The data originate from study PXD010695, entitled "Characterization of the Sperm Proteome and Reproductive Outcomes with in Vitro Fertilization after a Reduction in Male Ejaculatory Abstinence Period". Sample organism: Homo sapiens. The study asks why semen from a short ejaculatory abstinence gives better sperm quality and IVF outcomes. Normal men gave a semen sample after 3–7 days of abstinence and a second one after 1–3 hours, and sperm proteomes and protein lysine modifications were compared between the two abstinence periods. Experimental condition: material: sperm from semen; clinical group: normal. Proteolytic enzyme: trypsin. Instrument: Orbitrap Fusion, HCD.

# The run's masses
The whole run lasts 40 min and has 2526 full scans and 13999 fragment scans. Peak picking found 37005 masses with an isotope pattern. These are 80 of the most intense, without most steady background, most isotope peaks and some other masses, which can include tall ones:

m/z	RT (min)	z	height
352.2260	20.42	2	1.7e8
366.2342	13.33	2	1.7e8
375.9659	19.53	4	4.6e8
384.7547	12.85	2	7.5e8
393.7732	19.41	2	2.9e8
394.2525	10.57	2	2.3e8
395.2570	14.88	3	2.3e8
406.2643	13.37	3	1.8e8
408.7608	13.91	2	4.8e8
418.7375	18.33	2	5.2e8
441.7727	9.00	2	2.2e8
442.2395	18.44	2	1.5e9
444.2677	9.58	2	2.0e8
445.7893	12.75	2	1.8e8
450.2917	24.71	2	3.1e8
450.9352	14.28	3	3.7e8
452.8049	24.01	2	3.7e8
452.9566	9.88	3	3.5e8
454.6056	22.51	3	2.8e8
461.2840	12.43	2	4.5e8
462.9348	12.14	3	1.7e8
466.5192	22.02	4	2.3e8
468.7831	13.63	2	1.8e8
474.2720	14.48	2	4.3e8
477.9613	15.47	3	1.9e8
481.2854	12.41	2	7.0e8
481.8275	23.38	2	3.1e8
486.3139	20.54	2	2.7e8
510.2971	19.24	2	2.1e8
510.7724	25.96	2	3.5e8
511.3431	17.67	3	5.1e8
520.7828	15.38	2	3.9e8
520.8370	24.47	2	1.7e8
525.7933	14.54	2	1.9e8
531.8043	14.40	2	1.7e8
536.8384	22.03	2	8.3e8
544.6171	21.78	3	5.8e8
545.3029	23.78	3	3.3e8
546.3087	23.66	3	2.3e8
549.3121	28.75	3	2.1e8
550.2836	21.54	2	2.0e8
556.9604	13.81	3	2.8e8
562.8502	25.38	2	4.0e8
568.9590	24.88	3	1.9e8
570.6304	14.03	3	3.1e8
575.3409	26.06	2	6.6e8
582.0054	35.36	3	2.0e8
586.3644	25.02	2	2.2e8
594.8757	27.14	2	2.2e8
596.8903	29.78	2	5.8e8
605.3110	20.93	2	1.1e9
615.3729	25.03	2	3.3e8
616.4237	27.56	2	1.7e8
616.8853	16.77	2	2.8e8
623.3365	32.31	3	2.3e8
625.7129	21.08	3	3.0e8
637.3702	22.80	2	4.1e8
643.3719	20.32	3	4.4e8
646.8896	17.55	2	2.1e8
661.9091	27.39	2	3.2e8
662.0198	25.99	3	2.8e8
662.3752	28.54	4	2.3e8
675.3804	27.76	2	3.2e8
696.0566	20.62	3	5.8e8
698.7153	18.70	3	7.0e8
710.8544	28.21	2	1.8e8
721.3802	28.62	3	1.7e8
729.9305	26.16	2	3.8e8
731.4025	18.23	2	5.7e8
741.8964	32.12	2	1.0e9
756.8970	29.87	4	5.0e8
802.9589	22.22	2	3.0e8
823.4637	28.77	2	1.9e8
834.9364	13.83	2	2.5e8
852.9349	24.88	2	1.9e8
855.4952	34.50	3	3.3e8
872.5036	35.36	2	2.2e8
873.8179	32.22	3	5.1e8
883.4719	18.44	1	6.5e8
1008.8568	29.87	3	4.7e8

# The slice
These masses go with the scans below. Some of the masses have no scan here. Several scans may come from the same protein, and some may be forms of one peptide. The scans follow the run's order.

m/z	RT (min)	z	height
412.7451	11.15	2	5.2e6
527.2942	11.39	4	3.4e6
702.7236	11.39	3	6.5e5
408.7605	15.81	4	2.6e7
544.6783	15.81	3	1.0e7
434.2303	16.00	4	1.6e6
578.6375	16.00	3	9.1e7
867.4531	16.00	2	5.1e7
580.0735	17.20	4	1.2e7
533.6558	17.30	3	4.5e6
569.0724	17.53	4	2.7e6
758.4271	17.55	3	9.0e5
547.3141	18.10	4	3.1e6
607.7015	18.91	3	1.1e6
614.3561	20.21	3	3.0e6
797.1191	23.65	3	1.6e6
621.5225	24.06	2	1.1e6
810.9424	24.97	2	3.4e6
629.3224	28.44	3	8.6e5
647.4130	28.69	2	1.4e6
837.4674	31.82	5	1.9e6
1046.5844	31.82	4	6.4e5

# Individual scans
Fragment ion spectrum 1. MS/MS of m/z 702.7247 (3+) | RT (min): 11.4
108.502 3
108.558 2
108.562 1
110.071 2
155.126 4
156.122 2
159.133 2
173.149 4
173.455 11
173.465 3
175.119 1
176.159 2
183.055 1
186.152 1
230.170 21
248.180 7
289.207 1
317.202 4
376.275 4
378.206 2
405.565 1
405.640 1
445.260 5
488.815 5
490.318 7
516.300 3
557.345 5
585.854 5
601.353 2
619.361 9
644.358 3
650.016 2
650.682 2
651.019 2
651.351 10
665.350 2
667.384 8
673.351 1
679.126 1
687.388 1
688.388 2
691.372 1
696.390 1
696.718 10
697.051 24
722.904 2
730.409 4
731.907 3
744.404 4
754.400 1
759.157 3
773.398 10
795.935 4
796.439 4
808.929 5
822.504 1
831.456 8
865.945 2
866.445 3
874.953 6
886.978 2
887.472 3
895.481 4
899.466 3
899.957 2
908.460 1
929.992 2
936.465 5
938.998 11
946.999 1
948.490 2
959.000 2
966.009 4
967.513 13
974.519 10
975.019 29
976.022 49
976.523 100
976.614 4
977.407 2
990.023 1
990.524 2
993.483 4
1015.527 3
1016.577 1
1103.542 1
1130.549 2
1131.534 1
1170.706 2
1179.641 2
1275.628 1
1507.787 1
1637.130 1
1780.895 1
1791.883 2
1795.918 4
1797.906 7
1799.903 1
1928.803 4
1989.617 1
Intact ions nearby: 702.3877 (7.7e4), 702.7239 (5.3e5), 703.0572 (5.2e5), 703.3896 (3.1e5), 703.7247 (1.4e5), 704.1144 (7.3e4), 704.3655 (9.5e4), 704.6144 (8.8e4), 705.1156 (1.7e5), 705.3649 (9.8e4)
Best match: [TMT6plex]-SQAQEYGHK[TMT6plex]ENK[TMT6plex], confident, 99%
Labelled peaks:
mz,ion
110.071,immonium H
230.170,whole tag
289.207,a1
317.202,b1
376.275,y1
445.260,b2
488.815,y4++
490.318,y2
516.300,b3
557.345,y5++
585.854,y6++
601.353,y3-H2O
619.361,y3
644.358,b4
667.384,y7++
696.718,precursor-H2O+++
697.051,precursor-NH3+++
722.904,y8-H2O++
731.907,y8++
744.404,b9++
773.398,b5
795.935,y9++
796.439,y9++ isotope
808.929,b10++
831.456,y10++
865.945,b11++
866.445,b11++ isotope
886.978,y11-NH3++
887.472,y11-NH3++ isotope
895.481,y11++
936.465,b6
976.614,y4
993.483,b7
1130.549,b8
1170.706,y6

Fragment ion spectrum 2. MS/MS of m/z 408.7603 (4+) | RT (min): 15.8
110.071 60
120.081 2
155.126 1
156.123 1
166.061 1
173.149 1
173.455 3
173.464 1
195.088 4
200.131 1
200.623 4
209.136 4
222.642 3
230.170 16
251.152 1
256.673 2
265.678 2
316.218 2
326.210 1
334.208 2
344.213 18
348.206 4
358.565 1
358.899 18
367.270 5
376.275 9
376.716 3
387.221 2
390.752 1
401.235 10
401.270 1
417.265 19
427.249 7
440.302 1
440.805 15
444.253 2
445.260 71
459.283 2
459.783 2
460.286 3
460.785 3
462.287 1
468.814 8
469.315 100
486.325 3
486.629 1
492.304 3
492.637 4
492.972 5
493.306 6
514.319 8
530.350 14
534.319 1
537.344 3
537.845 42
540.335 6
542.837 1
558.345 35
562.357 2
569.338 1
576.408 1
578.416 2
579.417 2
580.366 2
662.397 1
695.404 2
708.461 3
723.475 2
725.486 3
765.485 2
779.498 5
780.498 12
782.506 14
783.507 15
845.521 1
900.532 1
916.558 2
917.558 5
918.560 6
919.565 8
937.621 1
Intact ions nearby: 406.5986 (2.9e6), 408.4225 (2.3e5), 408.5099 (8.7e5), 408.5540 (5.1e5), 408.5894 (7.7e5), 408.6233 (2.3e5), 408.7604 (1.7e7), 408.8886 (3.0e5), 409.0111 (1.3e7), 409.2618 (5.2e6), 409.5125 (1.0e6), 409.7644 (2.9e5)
Best match: [TMT6plex]-NTIHGFK[TMT6plex]K[TMT6plex], confident, 99%
Labelled peaks:
mz,ion
110.071,immonium H
120.081,immonium F
195.088,internal HG
230.170,whole tag
251.152,internal IH
316.218,a1
344.213,b1
348.206,b4++
358.899,y5+++
367.270,y2++
376.275,y1
376.716,b5++
417.265,a2
427.249,b2-H2O
440.805,y3++
445.260,b2
469.315,y4++
530.350,a3
537.845,y5++
540.335,b3-H2O
558.345,b3
562.357,internal GFK[TMT6plex]
695.404,b4
937.621,y4

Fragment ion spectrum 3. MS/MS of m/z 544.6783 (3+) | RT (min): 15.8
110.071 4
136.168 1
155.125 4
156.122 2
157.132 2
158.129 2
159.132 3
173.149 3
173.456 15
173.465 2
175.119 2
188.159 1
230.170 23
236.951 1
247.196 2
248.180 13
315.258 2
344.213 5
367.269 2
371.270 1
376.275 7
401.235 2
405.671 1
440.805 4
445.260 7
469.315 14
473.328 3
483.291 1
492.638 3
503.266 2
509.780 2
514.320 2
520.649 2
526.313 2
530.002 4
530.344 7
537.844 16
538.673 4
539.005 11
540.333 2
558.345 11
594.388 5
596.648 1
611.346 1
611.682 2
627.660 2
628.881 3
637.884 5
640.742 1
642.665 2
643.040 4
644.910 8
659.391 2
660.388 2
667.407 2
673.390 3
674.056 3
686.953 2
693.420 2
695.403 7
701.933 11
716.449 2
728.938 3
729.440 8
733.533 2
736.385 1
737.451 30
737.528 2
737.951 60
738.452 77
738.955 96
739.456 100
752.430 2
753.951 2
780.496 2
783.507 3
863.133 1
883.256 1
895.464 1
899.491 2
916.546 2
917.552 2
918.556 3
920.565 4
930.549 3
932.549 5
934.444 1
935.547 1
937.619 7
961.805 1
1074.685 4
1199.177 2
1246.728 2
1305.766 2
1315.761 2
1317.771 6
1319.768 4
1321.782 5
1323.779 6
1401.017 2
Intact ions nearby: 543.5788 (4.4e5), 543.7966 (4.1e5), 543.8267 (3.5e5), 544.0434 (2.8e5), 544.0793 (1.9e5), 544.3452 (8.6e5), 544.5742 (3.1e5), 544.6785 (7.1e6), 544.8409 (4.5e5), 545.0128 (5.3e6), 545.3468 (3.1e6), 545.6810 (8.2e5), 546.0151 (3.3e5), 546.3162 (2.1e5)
The same neutral mass as scan 2, in a different charge state and at about the same time. The peaks in common include that scan's b3, b4, y1, y2++, y3++, y4, y4++ and y5++.
Best match: [TMT6plex]-NTIHGFK[TMT6plex]K[TMT6plex], confident, 99%
Labelled peaks:
mz,ion
110.071,immonium H
230.170,whole tag
344.213,b1
367.269,y2++
376.275,y1
440.805,y3++
445.260,b2
469.315,y4++
530.344,a3
537.844,y5++
538.673,precursor-H2O+++
539.005,precursor-NH3+++
540.333,b3-H2O
558.345,b3
594.388,y6++
628.881,b7++
644.910,y7++
667.407,a4
695.403,b4
733.533,y2
752.430,b5
899.491,b6
937.619,y4
1074.685,y5

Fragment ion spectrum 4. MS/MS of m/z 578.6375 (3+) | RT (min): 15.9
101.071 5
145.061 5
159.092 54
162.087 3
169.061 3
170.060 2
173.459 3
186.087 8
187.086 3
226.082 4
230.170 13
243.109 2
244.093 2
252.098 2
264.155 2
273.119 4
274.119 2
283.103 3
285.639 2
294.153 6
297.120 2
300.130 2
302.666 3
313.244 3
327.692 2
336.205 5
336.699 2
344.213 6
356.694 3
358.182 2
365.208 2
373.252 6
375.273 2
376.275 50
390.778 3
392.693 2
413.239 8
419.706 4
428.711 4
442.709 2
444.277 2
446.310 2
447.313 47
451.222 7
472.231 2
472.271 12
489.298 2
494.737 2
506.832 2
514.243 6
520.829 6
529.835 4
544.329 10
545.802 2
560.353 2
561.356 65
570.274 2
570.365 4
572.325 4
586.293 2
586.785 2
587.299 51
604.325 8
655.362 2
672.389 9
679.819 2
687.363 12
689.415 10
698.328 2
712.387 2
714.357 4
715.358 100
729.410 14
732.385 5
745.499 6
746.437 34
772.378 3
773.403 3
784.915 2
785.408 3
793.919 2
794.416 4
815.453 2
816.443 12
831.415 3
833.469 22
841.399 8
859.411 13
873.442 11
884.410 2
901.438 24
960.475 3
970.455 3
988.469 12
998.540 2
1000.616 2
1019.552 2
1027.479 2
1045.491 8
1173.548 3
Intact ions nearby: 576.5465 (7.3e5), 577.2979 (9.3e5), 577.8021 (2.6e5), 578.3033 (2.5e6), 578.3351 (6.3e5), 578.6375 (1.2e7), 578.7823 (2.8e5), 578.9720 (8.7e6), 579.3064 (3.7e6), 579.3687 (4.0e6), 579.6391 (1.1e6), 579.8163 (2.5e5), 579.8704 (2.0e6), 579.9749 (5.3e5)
Best match: [TMT6plex]-NQDQWSGQNAK[TMT6plex], confident, 99%
Labelled peaks:
mz,ion
101.071,immonium Q
145.061,internal SG
159.092,immonium W
186.087,internal GQ
230.170,whole tag
243.109,internal QN
244.093,internal QD
273.119,internal SGQ
274.119,internal WS
300.130,internal GQN
336.699,y4-NH3++
344.213,b1
365.208,y5-NH3++
376.275,y1
444.277,a2
447.313,y2
472.271,b2
544.329,y3-NH3
561.356,y3
570.274,b3-NH3
587.299,b3
672.389,y4-NH3
687.363,a4
689.415,y4
698.328,b4-NH3
715.358,b4
729.410,y5-NH3
746.437,y5
815.453,y6-H2O
816.443,y6-NH3
833.469,y6
873.442,a5
884.410,b5-NH3
901.438,b5
960.475,a6
970.455,b6-H2O
988.469,b6
1019.552,y7
1027.479,b7-H2O
1045.491,b7
1173.548,b8

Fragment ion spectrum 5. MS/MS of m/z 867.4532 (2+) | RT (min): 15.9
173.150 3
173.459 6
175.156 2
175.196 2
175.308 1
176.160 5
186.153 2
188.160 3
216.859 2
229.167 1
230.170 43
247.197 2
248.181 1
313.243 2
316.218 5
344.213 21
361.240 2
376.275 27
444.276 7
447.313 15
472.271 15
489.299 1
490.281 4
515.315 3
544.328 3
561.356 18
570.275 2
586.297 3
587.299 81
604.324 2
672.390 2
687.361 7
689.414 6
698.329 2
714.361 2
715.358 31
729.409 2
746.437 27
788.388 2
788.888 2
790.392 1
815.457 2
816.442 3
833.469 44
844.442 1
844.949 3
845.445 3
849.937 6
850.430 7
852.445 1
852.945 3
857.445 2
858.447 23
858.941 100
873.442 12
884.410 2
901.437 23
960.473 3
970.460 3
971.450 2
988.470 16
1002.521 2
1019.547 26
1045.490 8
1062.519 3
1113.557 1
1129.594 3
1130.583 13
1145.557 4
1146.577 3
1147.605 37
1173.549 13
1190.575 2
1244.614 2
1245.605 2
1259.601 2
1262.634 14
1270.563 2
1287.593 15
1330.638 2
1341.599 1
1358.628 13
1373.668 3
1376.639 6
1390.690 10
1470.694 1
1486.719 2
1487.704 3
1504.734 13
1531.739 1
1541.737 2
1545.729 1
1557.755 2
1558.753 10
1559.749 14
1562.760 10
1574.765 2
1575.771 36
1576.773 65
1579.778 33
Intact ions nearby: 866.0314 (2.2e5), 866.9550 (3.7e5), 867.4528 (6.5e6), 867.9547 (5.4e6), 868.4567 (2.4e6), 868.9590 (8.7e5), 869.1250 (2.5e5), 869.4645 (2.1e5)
The same neutral mass as scan 4, in a different charge state and at about the same time. Shared peaks include that scan's b8, y1, y2, y3, y4, y5, y6 and y7.
Best match: [TMT6plex]-NQDQWSGQNAK[TMT6plex], confident, 99%
Labelled peaks:
mz,ion
230.170,whole tag
316.218,a1
344.213,b1
376.275,y1
444.276,a2
447.313,y2
472.271,b2
544.328,y3-NH3
561.356,y3
570.275,b3-NH3
587.299,b3
672.390,y4-NH3
687.361,a4
689.414,y4
698.329,b4-NH3
715.358,b4
729.409,y5-NH3
746.437,y5
815.457,y6-H2O
816.442,y6-NH3
833.469,y6
858.447,precursor-H2O++
858.941,precursor-NH3++
873.442,a5
884.410,b5-NH3
901.437,b5
960.473,a6
970.460,b6-H2O
971.450,b6-NH3
988.470,b6
1002.521,y7-NH3
1019.547,y7
1045.490,b7
1129.594,y8-H2O
1130.583,y8-NH3
1145.557,a8
1147.605,y8
1173.549,b8
1244.614,y9-H2O
1245.605,y9-NH3
1259.601,a9
1262.634,y9
1270.563,b9-NH3
1287.593,b9
1330.638,a10
1341.599,b10-NH3
1358.628,b10
1373.668,y10-NH3
1390.690,y10

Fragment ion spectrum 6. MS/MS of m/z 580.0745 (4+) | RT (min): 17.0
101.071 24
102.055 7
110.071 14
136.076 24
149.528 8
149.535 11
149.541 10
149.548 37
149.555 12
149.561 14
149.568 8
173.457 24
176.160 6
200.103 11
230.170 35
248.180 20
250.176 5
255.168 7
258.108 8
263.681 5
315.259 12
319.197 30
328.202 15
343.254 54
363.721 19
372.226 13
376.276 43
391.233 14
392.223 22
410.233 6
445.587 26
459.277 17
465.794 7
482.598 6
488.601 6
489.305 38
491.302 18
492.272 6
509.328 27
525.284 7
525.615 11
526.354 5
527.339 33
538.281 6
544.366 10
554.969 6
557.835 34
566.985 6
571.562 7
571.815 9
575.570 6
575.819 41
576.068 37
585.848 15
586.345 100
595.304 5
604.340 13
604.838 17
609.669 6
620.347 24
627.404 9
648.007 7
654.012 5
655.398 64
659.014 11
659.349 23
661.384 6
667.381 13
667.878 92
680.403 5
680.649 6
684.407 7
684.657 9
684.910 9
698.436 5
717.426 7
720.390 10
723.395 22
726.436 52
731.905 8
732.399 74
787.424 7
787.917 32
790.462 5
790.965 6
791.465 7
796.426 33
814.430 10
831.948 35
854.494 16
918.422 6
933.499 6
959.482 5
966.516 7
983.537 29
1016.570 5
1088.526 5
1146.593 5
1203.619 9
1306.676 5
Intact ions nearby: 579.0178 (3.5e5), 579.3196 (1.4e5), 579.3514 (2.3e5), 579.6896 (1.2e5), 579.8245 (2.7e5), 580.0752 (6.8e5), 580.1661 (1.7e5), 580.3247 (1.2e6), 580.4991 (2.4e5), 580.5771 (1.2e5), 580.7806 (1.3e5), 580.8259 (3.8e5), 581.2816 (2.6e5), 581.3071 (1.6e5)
Best match: [TMT6plex]-IPSQAQEYGHK[TMT6plex]EN[Deamidated]K[TMT6plex], confident, 99%
Labelled peaks:
mz,ion
101.071,immonium Q
102.055,immonium E
110.071,immonium H
136.076,immonium Y
200.103,internal QA
230.170,whole tag
258.108,internal QE
315.259,a1
343.254,b1
372.226,y5+++
376.276,y1
391.233,y6+++
445.587,y7+++
488.601,y8+++
489.305,y4++
491.302,y2
509.328,b3-H2O
527.339,b3
554.969,y10+++
557.835,y5++
575.570,precursor-H2O++++
575.819,precursor-NH3++++
576.068,precursor-NH3++++ isotope
586.345,y6++
609.669,b12+++
620.347,y3
627.404,a4
648.007,b13+++
655.398,b4
659.014,y13+++
659.349,y13+++ isotope
667.878,y7++
698.436,a5
723.395,y8-H2O++
726.436,b5
732.399,y8++
787.424,y9-H2O++
787.917,y9-NH3++
796.426,y9++
831.948,y10++
854.494,b6
966.516,b7-NH3
983.537,b7
1146.593,b8
1203.619,b9

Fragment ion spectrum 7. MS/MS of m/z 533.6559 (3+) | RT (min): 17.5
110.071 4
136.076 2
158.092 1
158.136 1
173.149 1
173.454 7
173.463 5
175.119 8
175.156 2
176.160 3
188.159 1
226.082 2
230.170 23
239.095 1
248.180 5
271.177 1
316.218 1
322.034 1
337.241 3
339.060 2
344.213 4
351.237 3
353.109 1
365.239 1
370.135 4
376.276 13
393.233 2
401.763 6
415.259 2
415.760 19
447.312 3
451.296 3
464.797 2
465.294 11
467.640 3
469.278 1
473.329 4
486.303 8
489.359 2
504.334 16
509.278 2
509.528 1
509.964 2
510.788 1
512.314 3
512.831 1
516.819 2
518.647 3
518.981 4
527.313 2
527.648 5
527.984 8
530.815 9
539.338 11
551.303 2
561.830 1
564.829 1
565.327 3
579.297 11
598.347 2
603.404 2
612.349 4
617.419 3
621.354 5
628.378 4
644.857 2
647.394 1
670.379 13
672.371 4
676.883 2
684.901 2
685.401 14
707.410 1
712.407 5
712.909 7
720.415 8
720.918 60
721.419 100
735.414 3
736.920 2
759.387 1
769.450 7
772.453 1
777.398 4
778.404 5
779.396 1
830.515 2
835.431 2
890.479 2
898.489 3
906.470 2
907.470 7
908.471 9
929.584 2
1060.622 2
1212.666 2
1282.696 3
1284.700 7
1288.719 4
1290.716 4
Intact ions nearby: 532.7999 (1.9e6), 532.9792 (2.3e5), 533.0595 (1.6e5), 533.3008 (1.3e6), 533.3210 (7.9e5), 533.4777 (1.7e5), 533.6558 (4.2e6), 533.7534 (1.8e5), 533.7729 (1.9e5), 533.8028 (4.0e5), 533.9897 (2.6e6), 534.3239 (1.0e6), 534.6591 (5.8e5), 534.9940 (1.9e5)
Best match: [TMT6plex]-NK[TMT6plex]EVMYK[TMT6plex], confident, 99%
Labelled peaks:
mz,ion
136.076,immonium Y
230.170,whole tag
316.218,a1
344.213,b1
351.237,b2++
376.276,y1
415.760,b3++
465.294,b4++
527.648,precursor-H2O+++
527.984,precursor-NH3+++
530.815,b5++
539.338,y2
612.349,b6++
628.378,y6++
670.379,y3
769.450,y4
830.515,b3
898.489,y5
929.584,b4
1060.622,b5
Likely co-fragmented peptide: [TMT6plex]-YGEPTLR/2 at m/z 532.80, with y1 175.119, y4 486.303, b3 579.297, y6 672.371, b5 777.398, b6 890.479

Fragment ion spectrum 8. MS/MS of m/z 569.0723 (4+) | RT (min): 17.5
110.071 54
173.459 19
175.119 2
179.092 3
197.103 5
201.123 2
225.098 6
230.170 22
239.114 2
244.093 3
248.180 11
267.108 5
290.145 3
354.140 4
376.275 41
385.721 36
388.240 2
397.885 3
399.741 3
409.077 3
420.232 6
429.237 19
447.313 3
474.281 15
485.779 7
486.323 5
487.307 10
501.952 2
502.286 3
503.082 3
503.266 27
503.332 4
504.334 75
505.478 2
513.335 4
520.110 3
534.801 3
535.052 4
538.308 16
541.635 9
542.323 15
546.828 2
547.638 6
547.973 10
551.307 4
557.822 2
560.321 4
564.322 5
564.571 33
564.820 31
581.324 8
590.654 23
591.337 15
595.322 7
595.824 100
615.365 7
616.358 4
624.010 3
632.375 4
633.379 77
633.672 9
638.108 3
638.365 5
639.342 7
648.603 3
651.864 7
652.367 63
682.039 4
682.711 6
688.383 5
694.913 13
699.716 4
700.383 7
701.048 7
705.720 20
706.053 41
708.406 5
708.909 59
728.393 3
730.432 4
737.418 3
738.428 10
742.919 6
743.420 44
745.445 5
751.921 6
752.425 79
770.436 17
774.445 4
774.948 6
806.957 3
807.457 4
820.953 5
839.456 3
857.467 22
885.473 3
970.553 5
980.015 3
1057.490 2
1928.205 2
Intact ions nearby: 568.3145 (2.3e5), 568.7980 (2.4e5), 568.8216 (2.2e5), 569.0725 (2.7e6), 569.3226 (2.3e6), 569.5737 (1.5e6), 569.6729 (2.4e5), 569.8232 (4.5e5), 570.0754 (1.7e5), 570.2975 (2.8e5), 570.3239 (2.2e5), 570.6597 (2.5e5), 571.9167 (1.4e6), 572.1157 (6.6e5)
Best match: [TMT6plex]-SADSK[TMT6plex]QDLLSHEQK[TMT6plex], confident, 99%
Labelled peaks:
mz,ion
110.071,immonium H
197.103,internal SH-CO
201.123,internal LS
225.098,internal SH
230.170,whole tag
239.114,internal HE-CO
244.093,internal QD
267.108,internal HE
354.140,internal SHE
376.275,y1
385.721,y4++
388.240,b2
420.232,y5-H2O++
429.237,y5++
474.281,b5++
485.779,y6++
486.323,y2-H2O
487.307,y2-NH3
503.266,b3
504.334,y2
538.308,b6++
542.323,y7++
547.638,b11+++
547.973,b11+++ isotope
560.321,internal DSK[TMT6plex]
564.571,precursor-H2O++++
564.820,precursor-NH3++++
590.654,b12+++
595.824,b7++
615.365,y3-H2O
633.379,y3
652.367,b8++
688.383,internal DSK[TMT6plex]Q
708.909,b9++
743.420,b10-H2O++
752.425,b10++
770.436,y4
820.953,b11++
839.456,y5-H2O
857.467,y5
885.473,b12++
970.553,y6

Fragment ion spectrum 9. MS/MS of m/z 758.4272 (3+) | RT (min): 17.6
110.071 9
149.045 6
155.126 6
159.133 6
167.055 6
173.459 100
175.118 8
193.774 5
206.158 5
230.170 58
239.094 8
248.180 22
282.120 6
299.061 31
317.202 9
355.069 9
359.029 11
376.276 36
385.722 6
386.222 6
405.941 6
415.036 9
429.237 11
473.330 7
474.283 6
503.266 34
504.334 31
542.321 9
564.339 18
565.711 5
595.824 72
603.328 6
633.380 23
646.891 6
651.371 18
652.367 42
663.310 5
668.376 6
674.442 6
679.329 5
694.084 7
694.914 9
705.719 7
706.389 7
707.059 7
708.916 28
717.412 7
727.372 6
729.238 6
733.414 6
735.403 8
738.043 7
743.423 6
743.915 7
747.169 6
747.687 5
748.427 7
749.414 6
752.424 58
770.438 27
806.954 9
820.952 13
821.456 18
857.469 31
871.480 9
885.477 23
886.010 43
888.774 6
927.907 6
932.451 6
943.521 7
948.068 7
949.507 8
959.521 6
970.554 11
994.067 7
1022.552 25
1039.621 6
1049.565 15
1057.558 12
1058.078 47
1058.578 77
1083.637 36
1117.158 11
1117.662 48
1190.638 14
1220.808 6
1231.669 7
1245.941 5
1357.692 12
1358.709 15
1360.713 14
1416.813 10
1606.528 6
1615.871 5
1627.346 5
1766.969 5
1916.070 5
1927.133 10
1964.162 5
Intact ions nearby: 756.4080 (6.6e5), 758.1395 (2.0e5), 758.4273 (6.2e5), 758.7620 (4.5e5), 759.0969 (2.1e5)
The same neutral mass as scan 8, at another charge and at about the same time. The peaks in common include that scan's y2, y3, y4, y4++, y5, y5++, y6 and y7++.
Best match: [TMT6plex]-SADSK[TMT6plex]QDLLSHEQK[TMT6plex], confident, 99%
Labelled peaks:
mz,ion
110.071,immonium H
230.170,whole tag
317.202,b1
376.276,y1
385.722,y4++
429.237,y5++
474.283,b5++
503.266,b3
504.334,y2
542.321,y7++
595.824,b7++
633.380,y3
652.367,b8++
708.916,b9++
743.423,b10-H2O++
743.915,b10-NH3++
752.424,b10++
770.438,y4
820.952,b11++
821.456,b11++ isotope
857.469,y5
885.477,b12++
886.010,y11++
943.521,y12++
949.507,b13++
970.554,y6
1058.578,b6-NH3
1083.637,y7
1190.638,b7
1416.813,b9

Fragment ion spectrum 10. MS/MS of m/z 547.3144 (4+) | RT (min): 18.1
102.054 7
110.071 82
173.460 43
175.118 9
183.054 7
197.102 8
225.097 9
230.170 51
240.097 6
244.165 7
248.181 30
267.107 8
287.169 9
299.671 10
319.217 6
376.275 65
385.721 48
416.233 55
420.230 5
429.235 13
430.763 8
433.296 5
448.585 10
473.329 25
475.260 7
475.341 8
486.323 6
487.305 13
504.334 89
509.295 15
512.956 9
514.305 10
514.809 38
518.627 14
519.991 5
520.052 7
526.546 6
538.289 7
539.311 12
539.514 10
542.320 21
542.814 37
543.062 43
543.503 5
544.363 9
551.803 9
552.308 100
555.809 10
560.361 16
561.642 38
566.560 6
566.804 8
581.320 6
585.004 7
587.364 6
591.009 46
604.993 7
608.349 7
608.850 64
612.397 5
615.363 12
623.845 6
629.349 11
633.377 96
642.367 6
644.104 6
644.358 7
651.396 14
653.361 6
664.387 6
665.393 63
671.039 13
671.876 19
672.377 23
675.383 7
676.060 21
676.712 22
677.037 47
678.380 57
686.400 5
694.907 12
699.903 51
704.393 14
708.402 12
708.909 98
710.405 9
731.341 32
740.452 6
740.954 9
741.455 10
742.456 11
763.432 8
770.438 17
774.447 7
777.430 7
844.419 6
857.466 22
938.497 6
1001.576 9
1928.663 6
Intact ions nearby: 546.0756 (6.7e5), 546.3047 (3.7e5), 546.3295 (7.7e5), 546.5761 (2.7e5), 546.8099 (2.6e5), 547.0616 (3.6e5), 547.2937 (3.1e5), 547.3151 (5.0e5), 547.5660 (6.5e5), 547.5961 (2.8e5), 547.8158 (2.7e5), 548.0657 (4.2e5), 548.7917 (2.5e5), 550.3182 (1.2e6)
Against scan 9, the neutral mass is about 87.03 Da lighter. Shared peaks include that scan's y1, y2, y3, y4, y4++, y5, y5++ and y7++. Shifted by that mass, divided by the ion's charge: scan 9's b3 to 416.233 (b2 here), b5++ to 430.763 (b4++ here), b7++ to 552.308 (b6++ here), b8++ to 608.850 (b7++ here), b9++ to 665.393 (b8++ here).
Best match: [TMT6plex]-ADSK[TMT6plex]QDLLSHEQK[TMT6plex], confident, 99%
Labelled peaks:
mz,ion
102.054,immonium E
110.071,immonium H
197.102,internal SH-CO
225.097,internal SH
230.170,whole tag
267.107,internal HE
376.275,y1
385.721,y4++
416.233,b2
420.230,y5-H2O++
429.235,y5++
430.763,b4++
486.323,y2-H2O
487.305,y2-NH3
504.334,y2
518.627,b10+++
542.320,y7++
542.814,precursor-H2O++++
543.062,precursor-NH3++++
552.308,b6++
561.642,b11+++
591.009,y11+++
608.850,b7++
615.363,y3-H2O
629.349,y12+++
633.377,y3
665.393,b8++
699.903,b9-H2O++
708.909,b9++
770.438,y4
777.430,b10++
857.466,y5

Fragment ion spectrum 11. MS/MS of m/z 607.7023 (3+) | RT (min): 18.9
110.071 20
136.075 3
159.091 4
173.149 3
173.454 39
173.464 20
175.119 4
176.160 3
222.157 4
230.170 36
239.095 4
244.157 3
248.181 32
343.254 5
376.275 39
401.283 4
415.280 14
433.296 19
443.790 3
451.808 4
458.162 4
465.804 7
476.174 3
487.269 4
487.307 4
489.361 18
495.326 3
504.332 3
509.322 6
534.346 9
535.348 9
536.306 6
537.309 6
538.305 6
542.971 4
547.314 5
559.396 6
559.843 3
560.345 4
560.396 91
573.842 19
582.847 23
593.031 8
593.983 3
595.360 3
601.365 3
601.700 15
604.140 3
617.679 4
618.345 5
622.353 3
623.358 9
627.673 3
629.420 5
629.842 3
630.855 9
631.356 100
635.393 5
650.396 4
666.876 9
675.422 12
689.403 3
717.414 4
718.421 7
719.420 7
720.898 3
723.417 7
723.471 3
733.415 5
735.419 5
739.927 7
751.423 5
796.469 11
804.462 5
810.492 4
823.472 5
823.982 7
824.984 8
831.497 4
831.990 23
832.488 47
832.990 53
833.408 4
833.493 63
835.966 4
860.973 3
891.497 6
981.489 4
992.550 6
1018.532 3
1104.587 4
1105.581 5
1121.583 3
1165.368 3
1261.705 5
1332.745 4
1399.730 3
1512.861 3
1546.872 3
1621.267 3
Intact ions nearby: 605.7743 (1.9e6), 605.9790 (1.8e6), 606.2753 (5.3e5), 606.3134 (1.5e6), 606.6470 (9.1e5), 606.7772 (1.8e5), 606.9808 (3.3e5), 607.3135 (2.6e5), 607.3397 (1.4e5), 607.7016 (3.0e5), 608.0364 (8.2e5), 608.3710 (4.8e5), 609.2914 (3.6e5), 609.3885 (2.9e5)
Best match: [TMT6plex]-LK[TMT6plex]ETSEN[Deamidated]ALK[TMT6plex], confident, 99%
Labelled peaks:
mz,ion
230.170,whole tag
343.254,b1
376.275,y1
415.280,b3++
465.804,b4++
489.361,y2
509.322,b5++
560.396,y3
573.842,b6++
601.700,precursor-H2O+++
622.353,b7-H2O++
631.356,b7++
666.876,b8++
675.422,y4
723.417,b9++
739.927,y9++
804.462,y5
891.497,y6
992.550,y7
1121.583,y8
1261.705,b7
1332.745,b8

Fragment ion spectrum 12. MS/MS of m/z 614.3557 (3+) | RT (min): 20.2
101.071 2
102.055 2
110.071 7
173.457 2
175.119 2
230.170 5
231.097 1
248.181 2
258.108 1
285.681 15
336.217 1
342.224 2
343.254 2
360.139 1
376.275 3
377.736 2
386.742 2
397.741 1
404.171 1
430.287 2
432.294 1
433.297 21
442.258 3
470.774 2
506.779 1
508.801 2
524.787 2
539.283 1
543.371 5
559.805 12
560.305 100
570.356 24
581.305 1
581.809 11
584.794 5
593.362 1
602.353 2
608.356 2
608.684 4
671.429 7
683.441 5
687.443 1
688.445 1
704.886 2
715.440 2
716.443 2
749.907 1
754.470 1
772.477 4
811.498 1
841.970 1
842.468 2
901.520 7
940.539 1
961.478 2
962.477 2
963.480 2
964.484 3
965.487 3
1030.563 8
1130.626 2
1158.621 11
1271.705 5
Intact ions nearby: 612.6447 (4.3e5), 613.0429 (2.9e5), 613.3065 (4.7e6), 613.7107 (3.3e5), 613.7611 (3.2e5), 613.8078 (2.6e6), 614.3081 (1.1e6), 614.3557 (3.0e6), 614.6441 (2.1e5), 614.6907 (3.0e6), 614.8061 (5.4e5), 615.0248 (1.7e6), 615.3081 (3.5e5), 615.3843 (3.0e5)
Best match: [TMT6plex]-ISIQTEEQIHGK[TMT6plex], confident, 99%
Labelled peaks:
mz,ion
101.071,immonium Q
102.055,immonium E
110.071,immonium H
230.170,whole tag
231.097,internal TE
258.108,internal EQ
285.681,y3++
342.224,y4++
343.254,b1
360.139,internal TEE
376.275,y1
397.741,y5-NH3++
430.287,b2
433.297,y2
470.774,y6++
543.371,b3
570.356,y3
608.356,precursor-H2O+++
608.684,precursor-NH3+++
671.429,b4
683.441,y4
704.886,b10++
749.907,y11++
754.470,b5-H2O
772.477,b5
811.498,y5
901.520,b6
940.539,y6
1030.563,b7
1130.626,a8
1158.621,b8
1271.705,b9

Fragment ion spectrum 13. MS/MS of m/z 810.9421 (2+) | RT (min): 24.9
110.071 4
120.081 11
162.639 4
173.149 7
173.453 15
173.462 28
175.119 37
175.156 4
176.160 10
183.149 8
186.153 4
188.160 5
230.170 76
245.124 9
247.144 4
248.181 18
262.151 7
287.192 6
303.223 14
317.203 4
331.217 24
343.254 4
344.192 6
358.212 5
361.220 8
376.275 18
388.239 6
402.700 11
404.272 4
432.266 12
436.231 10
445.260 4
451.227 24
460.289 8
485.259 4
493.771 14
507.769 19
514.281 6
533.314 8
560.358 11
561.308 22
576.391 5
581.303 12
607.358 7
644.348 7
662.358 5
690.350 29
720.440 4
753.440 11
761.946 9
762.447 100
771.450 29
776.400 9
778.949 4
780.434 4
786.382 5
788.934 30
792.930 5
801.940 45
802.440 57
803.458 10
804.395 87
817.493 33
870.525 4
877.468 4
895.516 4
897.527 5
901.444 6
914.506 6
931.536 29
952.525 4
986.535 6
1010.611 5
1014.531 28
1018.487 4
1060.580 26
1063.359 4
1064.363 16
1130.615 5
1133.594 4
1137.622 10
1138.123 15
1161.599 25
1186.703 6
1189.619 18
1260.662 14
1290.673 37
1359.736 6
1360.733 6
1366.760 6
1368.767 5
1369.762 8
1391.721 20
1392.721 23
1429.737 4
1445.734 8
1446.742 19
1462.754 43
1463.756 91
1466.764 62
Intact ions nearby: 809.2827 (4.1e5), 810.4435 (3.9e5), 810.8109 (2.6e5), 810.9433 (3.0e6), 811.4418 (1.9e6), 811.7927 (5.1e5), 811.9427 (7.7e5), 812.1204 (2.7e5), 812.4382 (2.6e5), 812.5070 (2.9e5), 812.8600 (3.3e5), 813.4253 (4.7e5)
Best match: [TMT6plex]-TTEENPIFVVSR, confident, 99%
Labelled peaks:
mz,ion
120.081,immonium F
175.119,y1
230.170,whole tag
245.124,y2-NH3
247.144,internal FV
262.151,y2
303.223,a1
331.217,b1
344.192,y3-NH3
358.212,internal PIF
361.220,y3
404.272,a2
432.266,b2
460.289,y4
533.314,a3
561.308,b3
607.358,y5
662.358,a4
690.350,b4
720.440,y6
776.400,a5
786.382,b5-H2O
801.940,precursor-H2O++
802.440,precursor-H2O++ isotope
804.395,b5
817.493,y7
901.444,b6
914.506,y8-NH3
931.536,y8
986.535,a7
1014.531,b7
1060.580,y9
1161.599,b8
1189.619,y10
1260.662,b9
1290.673,y11
1359.736,b10
1360.733,b10 isotope
1429.737,b11-NH3

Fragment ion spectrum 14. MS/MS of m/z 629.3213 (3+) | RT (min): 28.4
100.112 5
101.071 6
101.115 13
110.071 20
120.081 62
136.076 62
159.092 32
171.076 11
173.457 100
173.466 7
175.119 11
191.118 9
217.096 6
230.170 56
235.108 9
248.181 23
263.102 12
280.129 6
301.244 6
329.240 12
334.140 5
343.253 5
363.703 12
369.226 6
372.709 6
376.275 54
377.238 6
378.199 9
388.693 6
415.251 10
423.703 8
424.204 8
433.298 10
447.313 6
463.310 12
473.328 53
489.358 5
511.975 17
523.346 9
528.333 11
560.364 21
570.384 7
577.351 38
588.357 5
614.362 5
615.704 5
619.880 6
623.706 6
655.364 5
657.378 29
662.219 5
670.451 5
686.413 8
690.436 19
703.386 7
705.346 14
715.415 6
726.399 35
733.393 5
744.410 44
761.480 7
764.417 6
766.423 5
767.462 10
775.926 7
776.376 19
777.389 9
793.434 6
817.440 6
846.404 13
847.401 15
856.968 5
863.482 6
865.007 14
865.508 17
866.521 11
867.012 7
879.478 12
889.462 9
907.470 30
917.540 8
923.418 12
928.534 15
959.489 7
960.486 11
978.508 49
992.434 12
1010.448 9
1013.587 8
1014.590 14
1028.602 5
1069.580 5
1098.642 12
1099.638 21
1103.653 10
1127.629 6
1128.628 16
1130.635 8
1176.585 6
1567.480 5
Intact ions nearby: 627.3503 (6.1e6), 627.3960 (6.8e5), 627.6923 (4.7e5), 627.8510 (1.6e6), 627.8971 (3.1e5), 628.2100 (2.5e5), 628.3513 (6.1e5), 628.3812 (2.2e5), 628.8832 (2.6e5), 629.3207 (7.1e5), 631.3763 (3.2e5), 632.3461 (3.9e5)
Best match: [TMT6plex]-C[Carbamidomethyl]ISDAM[Oxidation]SWLNSK[TMT6plex], confident, 99%
Labelled peaks:
mz,ion
159.092,immonium W
230.170,whole tag
376.275,y1
463.310,y2
577.351,y3
690.436,y4
705.346,b4
776.376,b5
923.418,b6
992.434,b7-H2O
1010.448,b7

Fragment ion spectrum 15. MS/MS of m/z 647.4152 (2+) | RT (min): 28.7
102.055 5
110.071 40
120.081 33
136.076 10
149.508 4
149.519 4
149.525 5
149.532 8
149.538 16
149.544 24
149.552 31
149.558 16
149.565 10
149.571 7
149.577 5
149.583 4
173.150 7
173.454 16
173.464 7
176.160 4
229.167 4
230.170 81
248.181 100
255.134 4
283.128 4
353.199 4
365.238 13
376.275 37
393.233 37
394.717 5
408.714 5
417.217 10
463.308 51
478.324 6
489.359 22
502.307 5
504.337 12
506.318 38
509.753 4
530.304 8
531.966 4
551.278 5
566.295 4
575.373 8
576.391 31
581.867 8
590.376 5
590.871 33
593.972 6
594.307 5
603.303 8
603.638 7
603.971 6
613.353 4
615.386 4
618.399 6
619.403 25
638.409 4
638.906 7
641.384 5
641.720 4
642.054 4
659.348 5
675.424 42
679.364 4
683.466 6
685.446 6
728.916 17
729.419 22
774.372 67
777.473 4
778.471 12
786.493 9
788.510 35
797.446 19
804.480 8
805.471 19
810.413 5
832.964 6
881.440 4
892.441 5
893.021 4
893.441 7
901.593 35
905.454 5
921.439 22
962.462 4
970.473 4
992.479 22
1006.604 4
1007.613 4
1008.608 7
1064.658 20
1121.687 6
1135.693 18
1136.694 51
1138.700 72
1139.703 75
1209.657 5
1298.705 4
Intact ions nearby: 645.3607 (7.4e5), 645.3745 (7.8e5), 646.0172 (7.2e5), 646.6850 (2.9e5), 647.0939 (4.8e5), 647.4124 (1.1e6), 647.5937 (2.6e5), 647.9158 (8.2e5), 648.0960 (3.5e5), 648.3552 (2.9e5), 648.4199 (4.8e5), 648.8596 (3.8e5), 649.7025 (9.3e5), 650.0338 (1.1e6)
Best match: [TMT6plex]-YLLGELK[TMT6plex], possible, 50%; else [TMT6plex]-YLIGELK[TMT6plex], possible, 50%
Labelled peaks, taking the likeliest candidate:
mz,ion
102.055,immonium E
136.076,immonium Y
230.170,whole tag
365.238,a1
376.275,y1
393.233,b1
478.324,a2
489.359,y2
506.318,b2
618.399,y3
619.403,b3
638.409,precursor-H2O++
638.906,precursor-NH3++
675.424,y4
777.473,a5
788.510,y5
805.471,b5
901.593,y6

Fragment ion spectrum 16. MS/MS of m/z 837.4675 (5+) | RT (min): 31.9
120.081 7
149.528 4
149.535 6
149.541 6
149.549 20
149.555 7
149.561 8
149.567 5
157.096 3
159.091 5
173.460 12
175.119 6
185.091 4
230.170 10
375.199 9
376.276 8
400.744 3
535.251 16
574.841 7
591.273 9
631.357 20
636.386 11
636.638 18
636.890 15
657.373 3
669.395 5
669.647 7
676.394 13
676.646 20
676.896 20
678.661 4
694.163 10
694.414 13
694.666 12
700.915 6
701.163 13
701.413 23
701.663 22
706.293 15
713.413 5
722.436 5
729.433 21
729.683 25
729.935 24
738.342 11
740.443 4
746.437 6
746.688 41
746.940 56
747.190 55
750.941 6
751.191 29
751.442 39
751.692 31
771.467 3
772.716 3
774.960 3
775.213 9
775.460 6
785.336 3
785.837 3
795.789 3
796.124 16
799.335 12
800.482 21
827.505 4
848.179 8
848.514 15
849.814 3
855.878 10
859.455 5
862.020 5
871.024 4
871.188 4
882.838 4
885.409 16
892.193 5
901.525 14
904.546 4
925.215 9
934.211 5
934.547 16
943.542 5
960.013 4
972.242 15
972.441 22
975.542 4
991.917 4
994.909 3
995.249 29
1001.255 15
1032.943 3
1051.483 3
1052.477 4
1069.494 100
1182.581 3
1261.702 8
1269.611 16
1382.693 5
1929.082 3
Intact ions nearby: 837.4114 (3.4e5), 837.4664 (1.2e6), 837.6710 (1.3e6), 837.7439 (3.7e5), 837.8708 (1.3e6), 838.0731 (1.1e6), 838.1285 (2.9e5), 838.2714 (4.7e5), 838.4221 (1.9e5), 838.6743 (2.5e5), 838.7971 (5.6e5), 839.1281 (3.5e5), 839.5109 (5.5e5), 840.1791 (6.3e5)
Best match: [TMT6plex]-LK[TMT6plex]ETSEN[Deamidated]ALK[TMT6plex]K[TMT6plex]PVADC[Carbamidomethyl]VISIPSFFTDAER, probable, 85%; else none of these, unlikely, 15%
Labelled peaks:
mz,ion
120.081,immonium F
175.119,y1
230.170,whole tag
375.199,y3
535.251,y9++
591.273,y5
631.357,b7++
738.342,y6
848.179,b15+++
848.514,b15+++ isotope
885.409,y7
901.525,b16+++
934.547,b17+++
972.242,b18+++
972.441,y8
1001.255,b19+++
1051.483,y9-H2O
1052.477,y9-NH3
1069.494,y9
1182.581,y10
1261.702,b7
1269.611,y11
1382.693,y12

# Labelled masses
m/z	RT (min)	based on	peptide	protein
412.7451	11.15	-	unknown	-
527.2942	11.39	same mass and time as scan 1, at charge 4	[TMT6plex]-SQAQEYGHK[TMT6plex]ENK[TMT6plex]	SEMG2
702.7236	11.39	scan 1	[TMT6plex]-SQAQEYGHK[TMT6plex]ENK[TMT6plex]	SEMG2
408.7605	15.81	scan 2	[TMT6plex]-NTIHGFK[TMT6plex]K[TMT6plex]	HSPA4L
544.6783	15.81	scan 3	[TMT6plex]-NTIHGFK[TMT6plex]K[TMT6plex]	HSPA4L
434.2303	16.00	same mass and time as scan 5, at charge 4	[TMT6plex]-NQDQWSGQNAK[TMT6plex]	SEMG2
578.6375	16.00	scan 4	[TMT6plex]-NQDQWSGQNAK[TMT6plex]	SEMG2
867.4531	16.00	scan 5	[TMT6plex]-NQDQWSGQNAK[TMT6plex]	SEMG2
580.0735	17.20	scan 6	[TMT6plex]-IPSQAQEYGHK[TMT6plex]EN[Deamidated]K[TMT6plex]	SEMG2
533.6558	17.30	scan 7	[TMT6plex]-NK[TMT6plex]EVMYK[TMT6plex]	TBK1
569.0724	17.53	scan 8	[TMT6plex]-SADSK[TMT6plex]QDLLSHEQK[TMT6plex]	SEMG2
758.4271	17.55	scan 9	[TMT6plex]-SADSK[TMT6plex]QDLLSHEQK[TMT6plex]	SEMG2
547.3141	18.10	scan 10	[TMT6plex]-ADSK[TMT6plex]QDLLSHEQK[TMT6plex]	SEMG2
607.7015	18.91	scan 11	[TMT6plex]-LK[TMT6plex]ETSEN[Deamidated]ALK[TMT6plex]	HSPA4L
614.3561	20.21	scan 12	[TMT6plex]-ISIQTEEQIHGK[TMT6plex]	SEMG2
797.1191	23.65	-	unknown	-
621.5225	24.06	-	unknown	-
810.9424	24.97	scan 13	[TMT6plex]-TTEENPIFVVSR	TBK1
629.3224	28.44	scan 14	[TMT6plex]-C[Carbamidomethyl]ISDAM[Oxidation]SWLNSK[TMT6plex]	HSPA4L
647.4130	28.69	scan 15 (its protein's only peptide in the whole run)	[TMT6plex]-YLLGELK[TMT6plex] (I or L uncertain)	HEATR4 (or a close relative) (rests on one peptide)
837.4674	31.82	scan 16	[TMT6plex]-LK[TMT6plex]ETSEN[Deamidated]ALK[TMT6plex]K[TMT6plex]PVADC[Carbamidomethyl]VISIPSFFTDAER	HSPA4L
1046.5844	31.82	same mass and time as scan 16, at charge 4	[TMT6plex]-LK[TMT6plex]ETSEN[Deamidated]ALK[TMT6plex]K[TMT6plex]PVADC[Carbamidomethyl]VISIPSFFTDAER	HSPA4L

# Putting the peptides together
- Scans 1, 4, 5, 6, 8, 9, 10 and 12: 6 peptides of Semenogelin-2 (SEMG2, Q02383). These scans cover residues 374-385, 392-405, 514-524 and 530-543 of its 582 residues.
- Scans 2, 3, 11, 14 and 16: 4 peptides of Heat shock 70 kDa protein 4L (HSPA4L, O95757). These scans cover residues 62-69, 125-153 and 740-751 of its 839 residues.
- Scans 7 and 13: 2 peptides of Serine/threonine-protein kinase TBK1 (TBK1, Q9UHD2). These scans cover residues 230-236 and 373-384 of its 729 residues.